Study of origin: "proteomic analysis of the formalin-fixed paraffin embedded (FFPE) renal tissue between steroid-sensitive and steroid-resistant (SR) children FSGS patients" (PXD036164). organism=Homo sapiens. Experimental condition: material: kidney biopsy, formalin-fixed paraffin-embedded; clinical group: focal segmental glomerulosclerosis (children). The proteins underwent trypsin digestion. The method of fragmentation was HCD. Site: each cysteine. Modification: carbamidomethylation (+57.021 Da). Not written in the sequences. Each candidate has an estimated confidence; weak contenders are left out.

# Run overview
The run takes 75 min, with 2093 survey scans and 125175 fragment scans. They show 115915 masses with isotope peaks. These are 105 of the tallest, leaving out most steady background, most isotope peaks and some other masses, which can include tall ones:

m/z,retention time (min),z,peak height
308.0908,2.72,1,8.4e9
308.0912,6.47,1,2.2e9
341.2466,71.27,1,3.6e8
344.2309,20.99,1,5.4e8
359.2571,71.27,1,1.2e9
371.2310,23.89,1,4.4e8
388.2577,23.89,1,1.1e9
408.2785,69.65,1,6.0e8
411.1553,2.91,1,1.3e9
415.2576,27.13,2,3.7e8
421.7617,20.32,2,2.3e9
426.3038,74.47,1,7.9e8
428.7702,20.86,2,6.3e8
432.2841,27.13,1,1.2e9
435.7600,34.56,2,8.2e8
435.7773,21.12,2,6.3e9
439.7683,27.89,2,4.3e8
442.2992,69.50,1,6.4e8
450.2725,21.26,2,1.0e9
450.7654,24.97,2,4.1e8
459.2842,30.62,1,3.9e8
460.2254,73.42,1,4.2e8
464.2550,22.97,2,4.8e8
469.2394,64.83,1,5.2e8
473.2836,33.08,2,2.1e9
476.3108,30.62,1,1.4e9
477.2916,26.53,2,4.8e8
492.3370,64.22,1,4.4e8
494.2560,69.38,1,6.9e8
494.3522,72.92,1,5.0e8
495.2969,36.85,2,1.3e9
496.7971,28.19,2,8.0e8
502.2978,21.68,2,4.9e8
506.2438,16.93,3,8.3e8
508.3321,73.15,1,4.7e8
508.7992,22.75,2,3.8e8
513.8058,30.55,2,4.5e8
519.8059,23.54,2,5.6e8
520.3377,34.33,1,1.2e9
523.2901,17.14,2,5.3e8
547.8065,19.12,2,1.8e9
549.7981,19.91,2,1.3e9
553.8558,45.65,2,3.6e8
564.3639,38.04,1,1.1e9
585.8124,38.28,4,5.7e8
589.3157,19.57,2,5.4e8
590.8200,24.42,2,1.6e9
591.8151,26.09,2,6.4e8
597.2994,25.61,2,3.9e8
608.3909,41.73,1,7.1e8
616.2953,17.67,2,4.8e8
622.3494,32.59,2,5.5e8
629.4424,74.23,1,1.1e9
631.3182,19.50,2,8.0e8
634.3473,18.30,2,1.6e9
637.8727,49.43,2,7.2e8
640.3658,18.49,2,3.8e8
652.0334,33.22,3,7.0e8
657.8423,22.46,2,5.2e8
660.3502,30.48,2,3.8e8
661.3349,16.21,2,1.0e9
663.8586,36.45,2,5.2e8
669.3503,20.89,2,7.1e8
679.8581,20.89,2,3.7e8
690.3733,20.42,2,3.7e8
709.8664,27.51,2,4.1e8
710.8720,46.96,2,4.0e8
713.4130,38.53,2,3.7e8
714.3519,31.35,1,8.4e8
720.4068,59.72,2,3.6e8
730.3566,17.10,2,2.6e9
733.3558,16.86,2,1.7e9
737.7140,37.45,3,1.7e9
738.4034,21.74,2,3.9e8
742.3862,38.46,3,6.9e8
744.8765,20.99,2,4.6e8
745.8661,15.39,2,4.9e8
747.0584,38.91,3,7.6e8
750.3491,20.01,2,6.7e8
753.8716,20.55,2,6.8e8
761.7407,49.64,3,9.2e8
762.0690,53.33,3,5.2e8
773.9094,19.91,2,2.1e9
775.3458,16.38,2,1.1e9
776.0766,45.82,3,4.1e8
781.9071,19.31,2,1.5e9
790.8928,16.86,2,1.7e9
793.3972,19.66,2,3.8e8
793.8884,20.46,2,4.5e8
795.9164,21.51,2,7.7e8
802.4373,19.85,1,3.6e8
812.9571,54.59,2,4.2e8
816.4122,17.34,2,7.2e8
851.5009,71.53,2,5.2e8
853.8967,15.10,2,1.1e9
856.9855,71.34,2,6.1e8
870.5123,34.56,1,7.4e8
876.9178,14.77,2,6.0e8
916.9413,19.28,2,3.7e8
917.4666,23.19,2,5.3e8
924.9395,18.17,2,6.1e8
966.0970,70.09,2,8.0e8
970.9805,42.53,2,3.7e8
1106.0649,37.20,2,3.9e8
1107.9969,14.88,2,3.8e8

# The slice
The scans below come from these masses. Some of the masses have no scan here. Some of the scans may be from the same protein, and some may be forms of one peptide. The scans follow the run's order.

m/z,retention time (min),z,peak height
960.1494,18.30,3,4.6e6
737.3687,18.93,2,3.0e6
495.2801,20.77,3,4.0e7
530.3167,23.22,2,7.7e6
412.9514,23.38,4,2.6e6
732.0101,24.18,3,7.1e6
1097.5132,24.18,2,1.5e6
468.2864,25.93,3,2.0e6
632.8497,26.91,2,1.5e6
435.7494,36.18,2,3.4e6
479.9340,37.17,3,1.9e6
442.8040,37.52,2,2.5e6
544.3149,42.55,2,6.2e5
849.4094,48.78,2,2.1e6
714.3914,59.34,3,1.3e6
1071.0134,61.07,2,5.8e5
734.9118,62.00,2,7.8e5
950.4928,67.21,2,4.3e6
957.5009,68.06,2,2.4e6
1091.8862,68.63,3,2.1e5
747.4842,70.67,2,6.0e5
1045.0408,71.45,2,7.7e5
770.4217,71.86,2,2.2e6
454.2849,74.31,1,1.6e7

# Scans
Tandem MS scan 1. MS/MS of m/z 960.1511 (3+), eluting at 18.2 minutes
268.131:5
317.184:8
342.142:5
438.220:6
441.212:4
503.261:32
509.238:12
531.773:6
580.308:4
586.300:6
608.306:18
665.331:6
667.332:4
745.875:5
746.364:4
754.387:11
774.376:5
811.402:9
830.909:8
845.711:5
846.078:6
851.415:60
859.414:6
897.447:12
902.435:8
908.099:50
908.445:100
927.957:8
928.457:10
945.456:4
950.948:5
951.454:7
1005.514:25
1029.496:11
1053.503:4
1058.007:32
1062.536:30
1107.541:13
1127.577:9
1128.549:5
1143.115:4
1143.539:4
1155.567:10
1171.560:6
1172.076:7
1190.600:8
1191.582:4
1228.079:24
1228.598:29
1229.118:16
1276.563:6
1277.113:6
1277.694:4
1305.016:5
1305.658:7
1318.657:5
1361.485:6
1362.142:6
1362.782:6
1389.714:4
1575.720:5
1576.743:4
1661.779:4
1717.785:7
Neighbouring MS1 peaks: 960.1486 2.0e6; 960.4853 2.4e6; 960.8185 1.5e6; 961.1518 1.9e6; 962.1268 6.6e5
What each peak is:
y12(2+): 667.33
y15(2+): 830.91
y16(2+): 859.41
b9: 1005.51
b13: 1389.71
y17-H2O(2+): 928.46
ID: IVNVS[Phospho]LADLRGGNRPNTGPLYTEADR (0.40); else other (0.60)
Protein: Pleckstrin homology domain-containing family A member 5 (PLEKHA5, Q9HAU0), if the peptide is right

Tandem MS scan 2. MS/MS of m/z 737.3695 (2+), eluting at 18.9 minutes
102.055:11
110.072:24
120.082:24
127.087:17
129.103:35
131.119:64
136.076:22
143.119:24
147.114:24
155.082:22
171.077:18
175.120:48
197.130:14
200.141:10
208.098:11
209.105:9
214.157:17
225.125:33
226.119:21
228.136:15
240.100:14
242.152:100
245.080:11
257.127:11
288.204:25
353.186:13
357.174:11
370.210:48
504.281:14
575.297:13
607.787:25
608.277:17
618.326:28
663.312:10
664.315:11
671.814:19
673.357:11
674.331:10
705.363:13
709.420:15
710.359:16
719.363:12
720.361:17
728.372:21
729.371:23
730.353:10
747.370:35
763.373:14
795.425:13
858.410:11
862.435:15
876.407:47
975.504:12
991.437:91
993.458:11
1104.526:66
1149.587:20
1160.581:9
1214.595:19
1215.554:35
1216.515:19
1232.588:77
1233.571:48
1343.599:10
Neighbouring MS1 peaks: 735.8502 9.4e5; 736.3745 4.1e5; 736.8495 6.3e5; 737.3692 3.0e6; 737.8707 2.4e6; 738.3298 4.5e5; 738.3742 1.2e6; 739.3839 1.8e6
What each peak is:
y1: 175.12
y2: 288.20
y4: 504.28
y5: 618.33
y6: 747.37
y7: 876.41
y8: 991.44
y9: 1104.53
y10: 1232.59
b2: 242.15
b3: 370.21
y7-H2O: 858.41
y10-NH3: 1215.55
y10-H2O(2+): 607.79
y10-NH3(2+): 608.28
y11-H2O(2+): 671.81
b2-NH3: 225.13
b3-NH3: 353.19
a2: 214.16
precursor-H2O(2+): 728.37
internal DE: 245.08
internal QQ: 257.13
imm(E): 102.06
ID: LQQLDEENSELR (0.99)
Protein: Rab11 family-interacting protein 3 (RAB11FIP3, O75154)

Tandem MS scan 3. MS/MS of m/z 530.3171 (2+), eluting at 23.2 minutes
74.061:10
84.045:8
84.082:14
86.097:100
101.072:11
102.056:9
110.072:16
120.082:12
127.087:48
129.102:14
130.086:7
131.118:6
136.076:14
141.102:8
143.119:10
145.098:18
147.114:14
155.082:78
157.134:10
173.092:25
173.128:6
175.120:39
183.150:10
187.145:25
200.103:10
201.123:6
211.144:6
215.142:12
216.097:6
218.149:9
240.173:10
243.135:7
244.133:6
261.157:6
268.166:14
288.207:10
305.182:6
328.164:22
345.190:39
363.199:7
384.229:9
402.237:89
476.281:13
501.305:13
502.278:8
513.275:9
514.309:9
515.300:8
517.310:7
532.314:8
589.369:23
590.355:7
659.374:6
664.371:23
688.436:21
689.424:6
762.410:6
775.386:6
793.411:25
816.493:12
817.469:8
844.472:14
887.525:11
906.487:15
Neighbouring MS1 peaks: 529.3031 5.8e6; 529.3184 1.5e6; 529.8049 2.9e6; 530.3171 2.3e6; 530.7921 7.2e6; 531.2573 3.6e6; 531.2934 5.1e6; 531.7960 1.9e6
What each peak is:
y1: 175.12
y3: 363.20
y4: 476.28
y5: 589.37
y6: 688.44
y7: 816.49
y8: 887.53
b2: 173.09
b3: 244.13
y3-H2O: 345.19
b2-H2O: 155.08
a1: 74.06
a2: 145.10
imm(Q-NH3): 84.05
imm(L/I): 86.10
imm(Q): 101.07
ID: TAAQVLLSTR (0.99)
Protein: Dimethylaniline monooxygenase [N-oxide-forming] 4 (FMO4, P31512)
Another precursor seems to contribute: GPLEYVPSAK, charge 2, m/z 530.79; its peaks: y1 147.11, y2 218.15, b3 268.17, y3 305.18, y4 402.24, y5 501.31, y6 664.37, y7 793.41, y8 906.49

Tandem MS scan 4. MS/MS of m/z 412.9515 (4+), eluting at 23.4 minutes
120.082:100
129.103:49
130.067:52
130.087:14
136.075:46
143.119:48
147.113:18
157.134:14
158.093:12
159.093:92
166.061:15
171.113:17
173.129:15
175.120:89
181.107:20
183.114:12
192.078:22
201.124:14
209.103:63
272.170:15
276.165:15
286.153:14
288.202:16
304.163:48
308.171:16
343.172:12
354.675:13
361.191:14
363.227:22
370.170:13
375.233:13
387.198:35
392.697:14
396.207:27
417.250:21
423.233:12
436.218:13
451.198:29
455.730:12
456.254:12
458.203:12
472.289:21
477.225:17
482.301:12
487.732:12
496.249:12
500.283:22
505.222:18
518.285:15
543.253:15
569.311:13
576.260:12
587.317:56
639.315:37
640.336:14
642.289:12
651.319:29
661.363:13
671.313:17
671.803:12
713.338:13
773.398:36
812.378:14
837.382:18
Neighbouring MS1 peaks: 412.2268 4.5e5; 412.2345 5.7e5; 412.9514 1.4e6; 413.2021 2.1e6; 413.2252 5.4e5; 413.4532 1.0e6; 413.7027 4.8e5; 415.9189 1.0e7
What each peak is:
y1: 175.12
y2: 304.16
y3: 451.20
y5: 651.32
y6: 837.38
y7(2+): 487.73
y10(2+): 671.31
b2: 171.11
b3: 308.17
b7: 812.38
b9(2+): 543.25
y1-NH3: 158.09
y2-H2O: 286.15
y3-CH4SO: 387.20
y4-CH4SO: 500.28
y5-CH4SO: 587.32
y6-CH4SO: 773.40
y7-CH4SO(2+): 455.73
a2: 143.12
internal HFGY: 505.22
imm(F): 120.08
imm(Y): 136.08
imm(W): 159.09
ID: VAHFGYHWSLM[Oxidation]ER (0.99)
Protein: NADH dehydrogenase [ubiquinone] 1 alpha subcomplex subunit 1 (NDUFA1, O15239)

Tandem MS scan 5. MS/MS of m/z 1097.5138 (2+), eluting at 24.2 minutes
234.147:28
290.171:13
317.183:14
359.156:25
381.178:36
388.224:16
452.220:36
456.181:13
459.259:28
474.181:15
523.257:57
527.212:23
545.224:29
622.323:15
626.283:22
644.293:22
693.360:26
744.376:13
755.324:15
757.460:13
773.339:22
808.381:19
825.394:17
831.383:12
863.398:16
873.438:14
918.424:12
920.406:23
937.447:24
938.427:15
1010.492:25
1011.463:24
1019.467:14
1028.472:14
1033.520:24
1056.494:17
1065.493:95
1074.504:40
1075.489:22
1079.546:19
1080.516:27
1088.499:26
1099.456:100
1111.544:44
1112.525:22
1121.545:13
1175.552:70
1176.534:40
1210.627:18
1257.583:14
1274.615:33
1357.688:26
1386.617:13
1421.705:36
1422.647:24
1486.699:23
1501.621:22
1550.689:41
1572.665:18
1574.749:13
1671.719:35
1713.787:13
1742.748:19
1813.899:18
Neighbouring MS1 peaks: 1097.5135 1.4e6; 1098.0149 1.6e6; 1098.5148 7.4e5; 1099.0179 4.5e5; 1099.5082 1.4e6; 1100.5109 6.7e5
What each peak is:
y2: 234.15
y3: 381.18
y4: 452.22
y5: 523.26
y6: 622.32
y7: 693.36
y8: 808.38
y9: 937.45
y10: 1074.50
y11: 1175.55
y12: 1274.62
y14: 1550.69
y15(2+): 825.39
y17(2+): 918.42
y19(2+): 1011.46
b4: 359.16
b6: 545.22
b7: 644.29
b8: 773.34
b9: 920.41
b10: 1019.47
b12: 1257.58
b13: 1386.62
b14: 1501.62
b15: 1572.67
b16: 1671.72
y3-CH4SO: 317.18
y5-CH4SO: 459.26
y9-CH4SO: 873.44
y10-CH4SO: 1010.49
y10-H2O: 1056.49
y11-CH4SO: 1111.54
b6-H2O: 527.21
b7-H2O: 626.28
b8-H2O: 755.32
precursor-H2O(2+): 1088.50
ID: ATGEADVEFVTHEDAVAAM[Oxidation]SK (0.99)
Protein: Heterogeneous nuclear ribonucleoprotein H3 (HNRNPH3, P31942)

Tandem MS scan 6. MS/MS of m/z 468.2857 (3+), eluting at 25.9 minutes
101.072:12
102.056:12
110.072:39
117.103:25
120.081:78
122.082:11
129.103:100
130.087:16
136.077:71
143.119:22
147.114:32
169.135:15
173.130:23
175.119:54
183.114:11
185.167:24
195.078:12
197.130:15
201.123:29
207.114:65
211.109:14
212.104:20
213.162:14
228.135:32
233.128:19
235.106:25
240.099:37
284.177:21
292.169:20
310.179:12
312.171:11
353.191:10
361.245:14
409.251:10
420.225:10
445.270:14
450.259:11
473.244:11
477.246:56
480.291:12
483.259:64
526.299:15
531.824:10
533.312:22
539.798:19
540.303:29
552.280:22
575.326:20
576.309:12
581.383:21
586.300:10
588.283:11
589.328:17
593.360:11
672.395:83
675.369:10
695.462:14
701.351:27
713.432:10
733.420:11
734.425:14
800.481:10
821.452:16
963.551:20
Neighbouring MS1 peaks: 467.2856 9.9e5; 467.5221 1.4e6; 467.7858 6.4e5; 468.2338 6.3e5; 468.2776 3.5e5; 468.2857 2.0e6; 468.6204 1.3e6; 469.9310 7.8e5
What each peak is: -
ID: not identified

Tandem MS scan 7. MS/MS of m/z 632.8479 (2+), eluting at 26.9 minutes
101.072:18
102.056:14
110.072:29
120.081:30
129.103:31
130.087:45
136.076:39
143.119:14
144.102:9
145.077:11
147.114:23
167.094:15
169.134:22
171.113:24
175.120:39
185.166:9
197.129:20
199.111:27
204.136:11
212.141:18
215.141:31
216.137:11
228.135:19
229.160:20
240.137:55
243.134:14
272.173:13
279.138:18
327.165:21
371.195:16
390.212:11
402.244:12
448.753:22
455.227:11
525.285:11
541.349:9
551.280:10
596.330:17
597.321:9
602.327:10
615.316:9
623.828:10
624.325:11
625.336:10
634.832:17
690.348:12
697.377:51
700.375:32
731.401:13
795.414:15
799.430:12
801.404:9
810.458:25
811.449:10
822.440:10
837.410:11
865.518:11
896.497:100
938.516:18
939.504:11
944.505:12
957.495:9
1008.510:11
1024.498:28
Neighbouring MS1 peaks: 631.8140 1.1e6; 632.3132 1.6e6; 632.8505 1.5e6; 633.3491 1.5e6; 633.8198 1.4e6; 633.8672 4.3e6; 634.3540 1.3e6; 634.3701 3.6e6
What each peak is:
y1: 175.12
y4: 402.24
y6: 596.33
y7: 697.38
y8: 810.46
y9: 938.52
b2: 199.11
b3: 327.17
b4: 455.23
y10-NH3(2+): 525.29
b5-NH3: 551.28
a2: 171.11
precursor-H2O(2+): 623.83
precursor-NH3(2+): 624.33
internal GGL: 228.14
imm(Q): 101.07
imm(H): 110.07
ID: [Formyl]-GLQQITGHGGLR (0.60); else other (0.40)
Protein: NADH dehydrogenase [ubiquinone] 1 alpha subcomplex subunit 12 (NDUFA12, Q9UI09), if the peptide is right

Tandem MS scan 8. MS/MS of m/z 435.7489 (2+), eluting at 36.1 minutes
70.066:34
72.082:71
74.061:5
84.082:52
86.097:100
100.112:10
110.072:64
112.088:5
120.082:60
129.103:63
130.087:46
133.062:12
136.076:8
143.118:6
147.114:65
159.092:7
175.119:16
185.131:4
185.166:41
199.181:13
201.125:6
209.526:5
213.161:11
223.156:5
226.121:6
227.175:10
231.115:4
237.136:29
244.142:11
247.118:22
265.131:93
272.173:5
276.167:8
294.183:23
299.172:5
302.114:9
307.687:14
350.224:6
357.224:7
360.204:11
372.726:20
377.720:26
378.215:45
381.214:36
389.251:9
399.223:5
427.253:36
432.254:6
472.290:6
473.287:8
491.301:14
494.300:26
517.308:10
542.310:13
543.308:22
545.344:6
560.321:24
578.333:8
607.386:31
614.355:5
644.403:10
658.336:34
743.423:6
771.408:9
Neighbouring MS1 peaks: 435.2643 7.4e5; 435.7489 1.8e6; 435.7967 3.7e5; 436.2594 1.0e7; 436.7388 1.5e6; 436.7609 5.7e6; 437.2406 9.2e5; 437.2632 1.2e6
What each peak is: -
ID: no reliable match

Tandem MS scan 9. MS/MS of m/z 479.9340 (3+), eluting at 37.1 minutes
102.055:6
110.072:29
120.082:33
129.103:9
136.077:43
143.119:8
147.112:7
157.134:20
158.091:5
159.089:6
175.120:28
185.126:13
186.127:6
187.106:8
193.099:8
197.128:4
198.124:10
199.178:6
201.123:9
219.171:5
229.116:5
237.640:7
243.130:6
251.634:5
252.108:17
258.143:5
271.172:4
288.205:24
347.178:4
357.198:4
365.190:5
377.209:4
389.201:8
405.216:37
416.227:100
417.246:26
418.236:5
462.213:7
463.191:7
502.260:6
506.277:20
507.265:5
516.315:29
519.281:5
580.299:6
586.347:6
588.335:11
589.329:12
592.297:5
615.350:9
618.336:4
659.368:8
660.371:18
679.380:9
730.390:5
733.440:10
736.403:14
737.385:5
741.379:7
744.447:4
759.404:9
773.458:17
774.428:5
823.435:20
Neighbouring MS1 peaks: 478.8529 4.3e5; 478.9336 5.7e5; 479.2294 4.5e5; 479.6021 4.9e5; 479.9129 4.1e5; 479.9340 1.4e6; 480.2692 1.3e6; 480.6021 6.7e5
What each peak is: -
ID: no confident match

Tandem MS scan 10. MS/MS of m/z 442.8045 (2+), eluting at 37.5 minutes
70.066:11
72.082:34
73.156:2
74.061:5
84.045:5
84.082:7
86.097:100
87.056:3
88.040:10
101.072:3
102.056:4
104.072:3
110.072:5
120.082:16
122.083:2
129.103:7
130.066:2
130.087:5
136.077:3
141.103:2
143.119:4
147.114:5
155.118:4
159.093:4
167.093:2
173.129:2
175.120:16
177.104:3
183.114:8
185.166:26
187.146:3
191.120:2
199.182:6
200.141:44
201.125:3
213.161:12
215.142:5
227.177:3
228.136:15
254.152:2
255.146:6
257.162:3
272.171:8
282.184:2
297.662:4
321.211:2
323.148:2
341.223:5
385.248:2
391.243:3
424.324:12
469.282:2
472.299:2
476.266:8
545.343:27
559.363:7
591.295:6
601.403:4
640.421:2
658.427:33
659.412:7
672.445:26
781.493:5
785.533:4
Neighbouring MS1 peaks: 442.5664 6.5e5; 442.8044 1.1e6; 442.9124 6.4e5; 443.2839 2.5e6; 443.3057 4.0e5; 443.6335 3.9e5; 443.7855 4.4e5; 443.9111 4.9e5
What each peak is:
y1: 147.11
y5: 601.40
y6: 672.45
b2: 213.16
b4: 341.22
y1-H2O: 129.10
y1-NH3: 130.09
a2: 185.17
internal VAG: 228.14
imm(V): 72.08
imm(K-NH3): 84.08
imm(L/I): 86.10
ID: LVAGK[Formyl]LKK (0.25); else LVAGKLK[Formyl]K (0.20); else other (0.55)
Too few site-determining ions to place the modification firmly.
Protein: Dolichyl-diphosphooligosaccharide--protein glycosyltransferase subunit 1 (RPN1, P04843), if the peptide is right

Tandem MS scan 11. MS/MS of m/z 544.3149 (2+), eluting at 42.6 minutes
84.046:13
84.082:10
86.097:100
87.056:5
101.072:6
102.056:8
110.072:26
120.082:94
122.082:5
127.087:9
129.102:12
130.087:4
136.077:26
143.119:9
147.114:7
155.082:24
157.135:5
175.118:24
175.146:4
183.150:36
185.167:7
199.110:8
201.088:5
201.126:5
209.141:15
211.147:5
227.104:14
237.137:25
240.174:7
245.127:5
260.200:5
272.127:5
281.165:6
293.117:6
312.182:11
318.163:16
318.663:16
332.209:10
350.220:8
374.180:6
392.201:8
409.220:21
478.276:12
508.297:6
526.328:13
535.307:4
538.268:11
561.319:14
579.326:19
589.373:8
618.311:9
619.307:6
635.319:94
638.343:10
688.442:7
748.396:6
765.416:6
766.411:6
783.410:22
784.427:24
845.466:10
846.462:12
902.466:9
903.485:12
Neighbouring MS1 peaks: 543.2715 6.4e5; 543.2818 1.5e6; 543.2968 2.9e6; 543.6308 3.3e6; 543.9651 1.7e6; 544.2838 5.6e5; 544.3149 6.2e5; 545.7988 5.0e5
What each peak is:
y1: 175.12
y5: 589.37
y6: 688.44
b2: 201.09
b3: 272.13
a1: 102.06
precursor-H2O(2+): 535.31
imm(Q-NH3): 84.05
imm(L/I): 86.10
imm(Q): 101.07
ID: [Formyl]-TAAQVLLSTR (0.45); else other (0.55)
Protein: Dimethylaniline monooxygenase [N-oxide-forming] 4 (FMO4, P31512), if the peptide is right

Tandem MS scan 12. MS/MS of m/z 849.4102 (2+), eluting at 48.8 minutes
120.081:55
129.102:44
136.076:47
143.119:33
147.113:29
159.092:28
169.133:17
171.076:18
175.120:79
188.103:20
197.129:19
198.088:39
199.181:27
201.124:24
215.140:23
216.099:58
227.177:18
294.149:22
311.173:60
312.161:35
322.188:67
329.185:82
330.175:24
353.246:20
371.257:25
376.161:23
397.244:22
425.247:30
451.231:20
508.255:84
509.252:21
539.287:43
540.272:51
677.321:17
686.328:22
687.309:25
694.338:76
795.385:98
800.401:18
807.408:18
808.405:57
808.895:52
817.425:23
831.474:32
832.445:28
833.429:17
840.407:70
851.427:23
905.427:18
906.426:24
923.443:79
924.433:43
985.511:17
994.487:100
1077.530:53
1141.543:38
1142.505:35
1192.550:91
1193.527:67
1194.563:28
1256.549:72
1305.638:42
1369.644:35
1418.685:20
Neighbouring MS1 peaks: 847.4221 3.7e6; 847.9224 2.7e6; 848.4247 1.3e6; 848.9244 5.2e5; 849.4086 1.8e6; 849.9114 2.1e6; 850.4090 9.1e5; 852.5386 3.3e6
What each peak is:
y1: 175.12
y2: 322.19
y3: 451.23
y4: 508.26
y5: 694.34
y6: 795.39
y7: 923.44
y8: 994.49
y10: 1256.55
y11: 1369.64
b2: 216.10
b3: 329.19
y7-H2O: 905.43
y7-NH3: 906.43
y10-CH4SO: 1192.55
y11-CH4SO: 1305.64
b2-H2O: 198.09
b3-H2O: 311.17
b3-NH3: 312.16
b4-NH3: 425.25
b5-H2O: 539.29
b5-NH3: 540.27
b6-H2O: 686.33
b6-NH3: 687.31
a2: 188.10
precursor-H2O(2+): 840.41
internal LL-CO: 199.18
internal SL: 201.12
internal LL: 227.18
imm(F): 120.08
imm(W): 159.09
ID: QSLLDM[Oxidation]AQTWGEFR (0.99)
Protein: Branched-chain-amino-acid aminotransferase, mitochondrial (BCAT2, O15382)

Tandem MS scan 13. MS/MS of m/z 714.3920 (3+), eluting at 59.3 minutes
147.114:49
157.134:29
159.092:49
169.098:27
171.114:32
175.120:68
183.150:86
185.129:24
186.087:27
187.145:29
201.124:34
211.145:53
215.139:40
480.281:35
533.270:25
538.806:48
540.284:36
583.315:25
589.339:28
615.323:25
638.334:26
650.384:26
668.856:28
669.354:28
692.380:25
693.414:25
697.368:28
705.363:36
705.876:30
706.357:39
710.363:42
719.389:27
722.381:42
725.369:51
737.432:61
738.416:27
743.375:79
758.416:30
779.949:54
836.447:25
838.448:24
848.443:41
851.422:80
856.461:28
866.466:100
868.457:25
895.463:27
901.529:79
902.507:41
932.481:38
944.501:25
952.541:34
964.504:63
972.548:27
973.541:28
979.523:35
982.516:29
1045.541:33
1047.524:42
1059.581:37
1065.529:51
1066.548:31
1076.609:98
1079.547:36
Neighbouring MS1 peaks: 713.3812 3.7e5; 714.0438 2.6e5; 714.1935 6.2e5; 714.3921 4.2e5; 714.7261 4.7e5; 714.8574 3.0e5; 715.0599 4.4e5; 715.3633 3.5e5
What each peak is:
y1: 147.11
y4: 480.28
y6: 650.38
y7: 737.43
y8: 866.47
y10: 1076.61
y10(2+): 538.81
b6: 722.38
b7: 851.42
b8: 964.50
b9: 1065.53
b9(2+): 533.27
b11(2+): 638.33
y8-H2O: 848.44
y10-NH3: 1059.58
b5-H2O: 589.34
b6-NH3: 705.36
b9-H2O: 1047.52
ID: VK[Methyl]TYTDELTPIESAVSVFK (0.50); else VKTYTD[Methyl]ELTPIESAVSVFK (0.30); else other (0.20)
Too few site-determining ions to place the modification firmly.
Protein: NADH dehydrogenase [ubiquinone] iron-sulfur protein 3, mitochondrial (NDUFS3, O75489), if the peptide is right

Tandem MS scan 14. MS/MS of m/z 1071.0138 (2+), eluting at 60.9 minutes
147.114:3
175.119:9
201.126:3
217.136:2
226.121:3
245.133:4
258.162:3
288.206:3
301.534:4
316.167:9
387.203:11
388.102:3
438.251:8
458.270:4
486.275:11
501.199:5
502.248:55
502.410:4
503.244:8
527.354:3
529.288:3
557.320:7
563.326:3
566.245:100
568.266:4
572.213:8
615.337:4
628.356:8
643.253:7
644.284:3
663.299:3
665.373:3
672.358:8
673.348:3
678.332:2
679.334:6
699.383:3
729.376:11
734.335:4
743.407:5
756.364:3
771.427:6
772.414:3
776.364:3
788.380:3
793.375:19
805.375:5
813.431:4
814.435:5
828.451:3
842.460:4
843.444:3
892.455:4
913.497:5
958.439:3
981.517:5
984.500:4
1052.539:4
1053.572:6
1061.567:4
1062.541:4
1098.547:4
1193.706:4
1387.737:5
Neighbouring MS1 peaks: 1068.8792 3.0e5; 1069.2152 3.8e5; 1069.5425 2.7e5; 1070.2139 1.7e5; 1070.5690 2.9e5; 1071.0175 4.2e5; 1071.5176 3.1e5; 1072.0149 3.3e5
What each peak is: -
ID: no confident match

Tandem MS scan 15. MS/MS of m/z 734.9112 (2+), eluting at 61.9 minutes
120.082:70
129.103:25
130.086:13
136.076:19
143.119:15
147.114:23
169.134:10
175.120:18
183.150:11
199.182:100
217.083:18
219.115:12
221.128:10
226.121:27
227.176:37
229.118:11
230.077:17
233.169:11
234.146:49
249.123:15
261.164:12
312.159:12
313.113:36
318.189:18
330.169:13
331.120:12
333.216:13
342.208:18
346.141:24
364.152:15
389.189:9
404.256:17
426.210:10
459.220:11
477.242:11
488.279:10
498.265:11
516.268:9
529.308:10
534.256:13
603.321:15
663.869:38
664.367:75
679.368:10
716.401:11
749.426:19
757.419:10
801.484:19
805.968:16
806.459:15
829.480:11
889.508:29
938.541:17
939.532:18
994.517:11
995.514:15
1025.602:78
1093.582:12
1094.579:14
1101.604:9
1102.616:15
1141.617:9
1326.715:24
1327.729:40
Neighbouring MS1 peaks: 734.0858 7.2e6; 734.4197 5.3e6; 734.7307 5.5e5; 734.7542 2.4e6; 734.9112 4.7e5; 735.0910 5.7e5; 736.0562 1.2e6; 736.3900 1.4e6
What each peak is:
y1: 175.12
y4: 488.28
y5: 603.32
y6: 716.40
y7: 829.48
y9: 1025.60
b2: 230.08
b3: 331.12
b3-H2O: 313.11
ID: NDTIPVLLDIAER (0.99)
Protein: Transient receptor potential cation channel subfamily V member 4 (TRPV4, Q9HBA0)
Another precursor seems to contribute: ILDTFLGLPQYHGLQVAVSK, charge 3, m/z 733.75; its peaks: y1 147.11, b2 227.18, y2 234.15, y3 333.22, y8 801.48, y9 938.54, y10 1101.60, y12 1326.72

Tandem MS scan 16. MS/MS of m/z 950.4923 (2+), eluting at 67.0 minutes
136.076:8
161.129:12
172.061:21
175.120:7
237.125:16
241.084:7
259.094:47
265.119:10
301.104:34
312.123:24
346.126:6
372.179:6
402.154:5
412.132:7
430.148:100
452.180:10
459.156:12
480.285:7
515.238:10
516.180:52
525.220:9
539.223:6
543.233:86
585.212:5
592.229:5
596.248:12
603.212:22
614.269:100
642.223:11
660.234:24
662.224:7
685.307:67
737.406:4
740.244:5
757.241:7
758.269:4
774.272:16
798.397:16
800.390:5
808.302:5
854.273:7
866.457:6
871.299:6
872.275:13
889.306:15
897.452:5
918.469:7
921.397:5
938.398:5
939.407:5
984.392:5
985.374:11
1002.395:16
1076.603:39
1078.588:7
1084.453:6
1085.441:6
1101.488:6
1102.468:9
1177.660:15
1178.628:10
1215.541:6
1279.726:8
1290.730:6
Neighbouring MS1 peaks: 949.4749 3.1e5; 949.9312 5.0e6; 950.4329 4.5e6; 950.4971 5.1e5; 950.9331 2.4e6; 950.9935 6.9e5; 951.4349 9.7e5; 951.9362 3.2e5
What each peak is:
y4: 480.29
y7: 737.41
y8: 866.46
y10: 1076.60
y11: 1177.66
y12: 1290.73
b2: 265.12
b5-H2O: 592.23
a2: 237.13
imm(Y): 136.08
ID: TYTDELTPIESAVSVFK (0.90)
Protein: NADH dehydrogenase [ubiquinone] iron-sulfur protein 3, mitochondrial (NDUFS3, O75489)

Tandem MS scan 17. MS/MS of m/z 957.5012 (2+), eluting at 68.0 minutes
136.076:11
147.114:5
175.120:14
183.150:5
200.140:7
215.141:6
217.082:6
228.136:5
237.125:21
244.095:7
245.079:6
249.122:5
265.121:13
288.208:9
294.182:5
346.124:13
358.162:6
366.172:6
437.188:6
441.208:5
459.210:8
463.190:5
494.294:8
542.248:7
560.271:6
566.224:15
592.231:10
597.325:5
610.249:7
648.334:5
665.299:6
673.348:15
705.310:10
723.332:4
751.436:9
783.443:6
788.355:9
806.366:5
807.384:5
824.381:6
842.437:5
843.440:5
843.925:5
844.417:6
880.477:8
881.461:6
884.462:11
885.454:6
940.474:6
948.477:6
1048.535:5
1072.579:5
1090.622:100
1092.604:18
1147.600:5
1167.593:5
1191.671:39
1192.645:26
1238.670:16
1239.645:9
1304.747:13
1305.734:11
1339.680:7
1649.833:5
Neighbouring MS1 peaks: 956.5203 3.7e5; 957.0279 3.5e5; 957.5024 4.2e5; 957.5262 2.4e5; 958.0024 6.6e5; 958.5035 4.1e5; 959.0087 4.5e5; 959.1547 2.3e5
What each peak is: -
ID: unknown

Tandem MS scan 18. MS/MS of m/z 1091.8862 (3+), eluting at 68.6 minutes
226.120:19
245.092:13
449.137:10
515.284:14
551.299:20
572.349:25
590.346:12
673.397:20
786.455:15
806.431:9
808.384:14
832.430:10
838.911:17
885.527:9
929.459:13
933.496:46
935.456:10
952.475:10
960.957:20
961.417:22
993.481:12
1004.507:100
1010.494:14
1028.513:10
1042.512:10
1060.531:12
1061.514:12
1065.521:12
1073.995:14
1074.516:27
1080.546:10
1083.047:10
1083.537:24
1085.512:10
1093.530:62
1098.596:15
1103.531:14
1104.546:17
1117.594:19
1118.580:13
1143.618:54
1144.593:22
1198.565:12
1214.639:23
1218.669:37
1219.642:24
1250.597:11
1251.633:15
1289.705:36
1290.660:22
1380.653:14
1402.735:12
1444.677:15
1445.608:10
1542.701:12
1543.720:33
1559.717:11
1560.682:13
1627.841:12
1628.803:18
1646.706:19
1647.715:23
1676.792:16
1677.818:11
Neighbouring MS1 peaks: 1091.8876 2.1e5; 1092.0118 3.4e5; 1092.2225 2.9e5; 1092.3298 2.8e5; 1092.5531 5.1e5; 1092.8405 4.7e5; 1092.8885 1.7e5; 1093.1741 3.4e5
What each peak is: -
ID: none found

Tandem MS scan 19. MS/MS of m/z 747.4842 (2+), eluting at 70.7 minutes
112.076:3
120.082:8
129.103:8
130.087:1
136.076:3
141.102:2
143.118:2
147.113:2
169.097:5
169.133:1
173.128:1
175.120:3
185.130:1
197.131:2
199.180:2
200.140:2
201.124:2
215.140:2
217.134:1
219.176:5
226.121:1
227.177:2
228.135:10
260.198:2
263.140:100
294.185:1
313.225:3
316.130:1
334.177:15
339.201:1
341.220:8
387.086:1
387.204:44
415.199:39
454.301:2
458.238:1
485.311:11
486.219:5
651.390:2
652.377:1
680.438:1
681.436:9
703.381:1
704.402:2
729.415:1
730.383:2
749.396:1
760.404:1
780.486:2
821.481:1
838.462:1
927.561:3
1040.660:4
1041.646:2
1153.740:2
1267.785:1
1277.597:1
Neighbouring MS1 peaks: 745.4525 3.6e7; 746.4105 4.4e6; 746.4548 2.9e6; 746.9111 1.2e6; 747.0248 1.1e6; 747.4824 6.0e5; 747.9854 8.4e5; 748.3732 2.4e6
What each peak is:
y1: 147.11
y2: 260.20
y4: 485.31
y6: 681.44
y7: 780.49
y8: 927.56
y9: 1040.66
y10: 1153.74
b2: 228.14
b3: 341.22
b4: 454.30
y1-NH3: 130.09
a1: 129.10
a2: 200.14
a3: 313.23
internal PVP: 294.19
imm(F): 120.08
ID: K[Formyl]AIIIFVPVPQLK (0.90)
Protein: Small ribosomal subunit protein eS7 (RPS7, P62081)

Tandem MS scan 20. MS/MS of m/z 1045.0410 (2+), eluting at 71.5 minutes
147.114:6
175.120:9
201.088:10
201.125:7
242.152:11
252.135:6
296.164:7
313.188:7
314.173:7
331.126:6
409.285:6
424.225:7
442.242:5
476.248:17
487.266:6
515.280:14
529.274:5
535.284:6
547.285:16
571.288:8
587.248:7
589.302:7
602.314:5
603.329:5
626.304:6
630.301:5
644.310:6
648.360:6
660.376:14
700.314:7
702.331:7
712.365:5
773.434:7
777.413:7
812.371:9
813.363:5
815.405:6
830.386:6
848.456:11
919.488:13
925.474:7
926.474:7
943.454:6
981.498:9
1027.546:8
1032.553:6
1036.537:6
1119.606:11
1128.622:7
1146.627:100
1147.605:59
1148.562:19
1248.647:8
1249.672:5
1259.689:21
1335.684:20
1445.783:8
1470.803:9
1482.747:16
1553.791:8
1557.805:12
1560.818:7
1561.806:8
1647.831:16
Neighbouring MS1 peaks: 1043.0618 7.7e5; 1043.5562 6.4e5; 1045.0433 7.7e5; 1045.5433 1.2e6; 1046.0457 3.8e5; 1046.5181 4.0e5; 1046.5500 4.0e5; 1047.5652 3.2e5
What each peak is:
y1: 175.12
y5: 535.28
y6: 648.36
y7: 777.41
y8: 848.46
y9: 919.49
y11: 1119.61
y12: 1248.65
y13: 1335.68
y14: 1482.75
y15: 1553.79
b2: 201.13
b6-H2O: 589.30
ID: SLFSTAFSESLAAEISSVSR (0.99)
Protein: Rab11 family-interacting protein 3 (RAB11FIP3, O75154)
Another precursor seems to contribute: EALQSDWLPFELLASGGQK, charge 2, m/z 1045.03; its peaks: y1 147.11, b2 201.09, b3 314.17, y5 476.25, y6 547.29, b8 943.45, y11 1146.63, y13 1445.78, y14 1560.82

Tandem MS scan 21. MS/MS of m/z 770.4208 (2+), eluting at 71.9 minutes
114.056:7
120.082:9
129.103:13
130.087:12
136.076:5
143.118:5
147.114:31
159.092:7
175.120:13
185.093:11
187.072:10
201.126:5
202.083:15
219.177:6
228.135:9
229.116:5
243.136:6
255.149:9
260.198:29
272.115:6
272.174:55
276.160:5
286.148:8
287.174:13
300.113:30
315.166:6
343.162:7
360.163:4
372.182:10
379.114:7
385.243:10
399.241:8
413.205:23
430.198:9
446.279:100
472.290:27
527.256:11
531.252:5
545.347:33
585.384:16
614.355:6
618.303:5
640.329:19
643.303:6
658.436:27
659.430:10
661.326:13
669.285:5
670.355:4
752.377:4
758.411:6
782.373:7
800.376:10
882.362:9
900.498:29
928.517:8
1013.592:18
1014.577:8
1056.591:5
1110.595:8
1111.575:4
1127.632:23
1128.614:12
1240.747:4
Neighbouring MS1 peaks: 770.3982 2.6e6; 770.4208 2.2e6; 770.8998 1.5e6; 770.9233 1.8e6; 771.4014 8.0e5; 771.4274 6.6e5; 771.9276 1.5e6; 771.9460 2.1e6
What each peak is:
y1: 175.12
y2: 272.17
y4: 472.29
y5: 585.38
y7: 900.50
y8: 1013.59
y9: 1127.63
b1: 114.06
b2: 185.09
b4: 413.21
b5: 527.26
b6: 640.33
y2-NH3: 255.15
y9-NH3: 1110.60
internal DLN: 343.16
imm(W): 159.09
ID: [Acetyl]-AADLNLEWISLPR (0.99)
Protein: Pleckstrin homology domain-containing family A member 5 (PLEKHA5, Q9HAU0)

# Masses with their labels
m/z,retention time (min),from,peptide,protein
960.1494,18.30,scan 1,IVNVS[Phospho]LADLRGGNRPNTGPLYTEADR (only a guess),"PLEKHA5, if the peptide is right"
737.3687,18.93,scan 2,LQQLDEENSELR,RAB11FIP3
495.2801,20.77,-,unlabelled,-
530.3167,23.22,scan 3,TAAQVLLSTR,FMO4
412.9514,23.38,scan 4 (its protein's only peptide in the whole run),VAHFGYHWSLM[Oxidation]ER,NDUFA1 (rests on one peptide)
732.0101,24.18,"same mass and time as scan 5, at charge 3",ATGEADVEFVTHEDAVAAM[Oxidation]SK,HNRNPH3
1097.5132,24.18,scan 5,ATGEADVEFVTHEDAVAAM[Oxidation]SK,HNRNPH3
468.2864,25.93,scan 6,unlabelled,-
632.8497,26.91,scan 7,[Formyl]-GLQQITGHGGLR (uncertain),"NDUFA12, if the peptide is right"
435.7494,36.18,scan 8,unlabelled,-
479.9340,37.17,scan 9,unlabelled,-
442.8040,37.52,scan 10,LVAGK[Formyl]LKK (only a guess),"RPN1, if the peptide is right"
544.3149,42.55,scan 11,[Formyl]-TAAQVLLSTR (only a guess),"FMO4, if the peptide is right"
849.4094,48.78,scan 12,QSLLDM[Oxidation]AQTWGEFR,BCAT2
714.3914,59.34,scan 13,VK[Methyl]TYTDELTPIESAVSVFK (only a guess),"NDUFS3, if the peptide is right"
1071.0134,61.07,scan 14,unlabelled,-
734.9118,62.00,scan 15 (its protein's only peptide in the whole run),NDTIPVLLDIAER,TRPV4 (rests on one peptide)
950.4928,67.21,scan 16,TYTDELTPIESAVSVFK,NDUFS3
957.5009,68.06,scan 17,unlabelled,-
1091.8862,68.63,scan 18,unlabelled,-
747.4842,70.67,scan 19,K[Formyl]AIIIFVPVPQLK,RPS7
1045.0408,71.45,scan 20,SLFSTAFSESLAAEISSVSR,RAB11FIP3
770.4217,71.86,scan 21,[Acetyl]-AADLNLEWISLPR,PLEKHA5
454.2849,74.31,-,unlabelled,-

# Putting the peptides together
- Scans 2 and 20: 2 peptides of Rab11 family-interacting protein 3 (RAB11FIP3, O75154). These scans cover residues 548-559 and 698-717 of its 756 residues.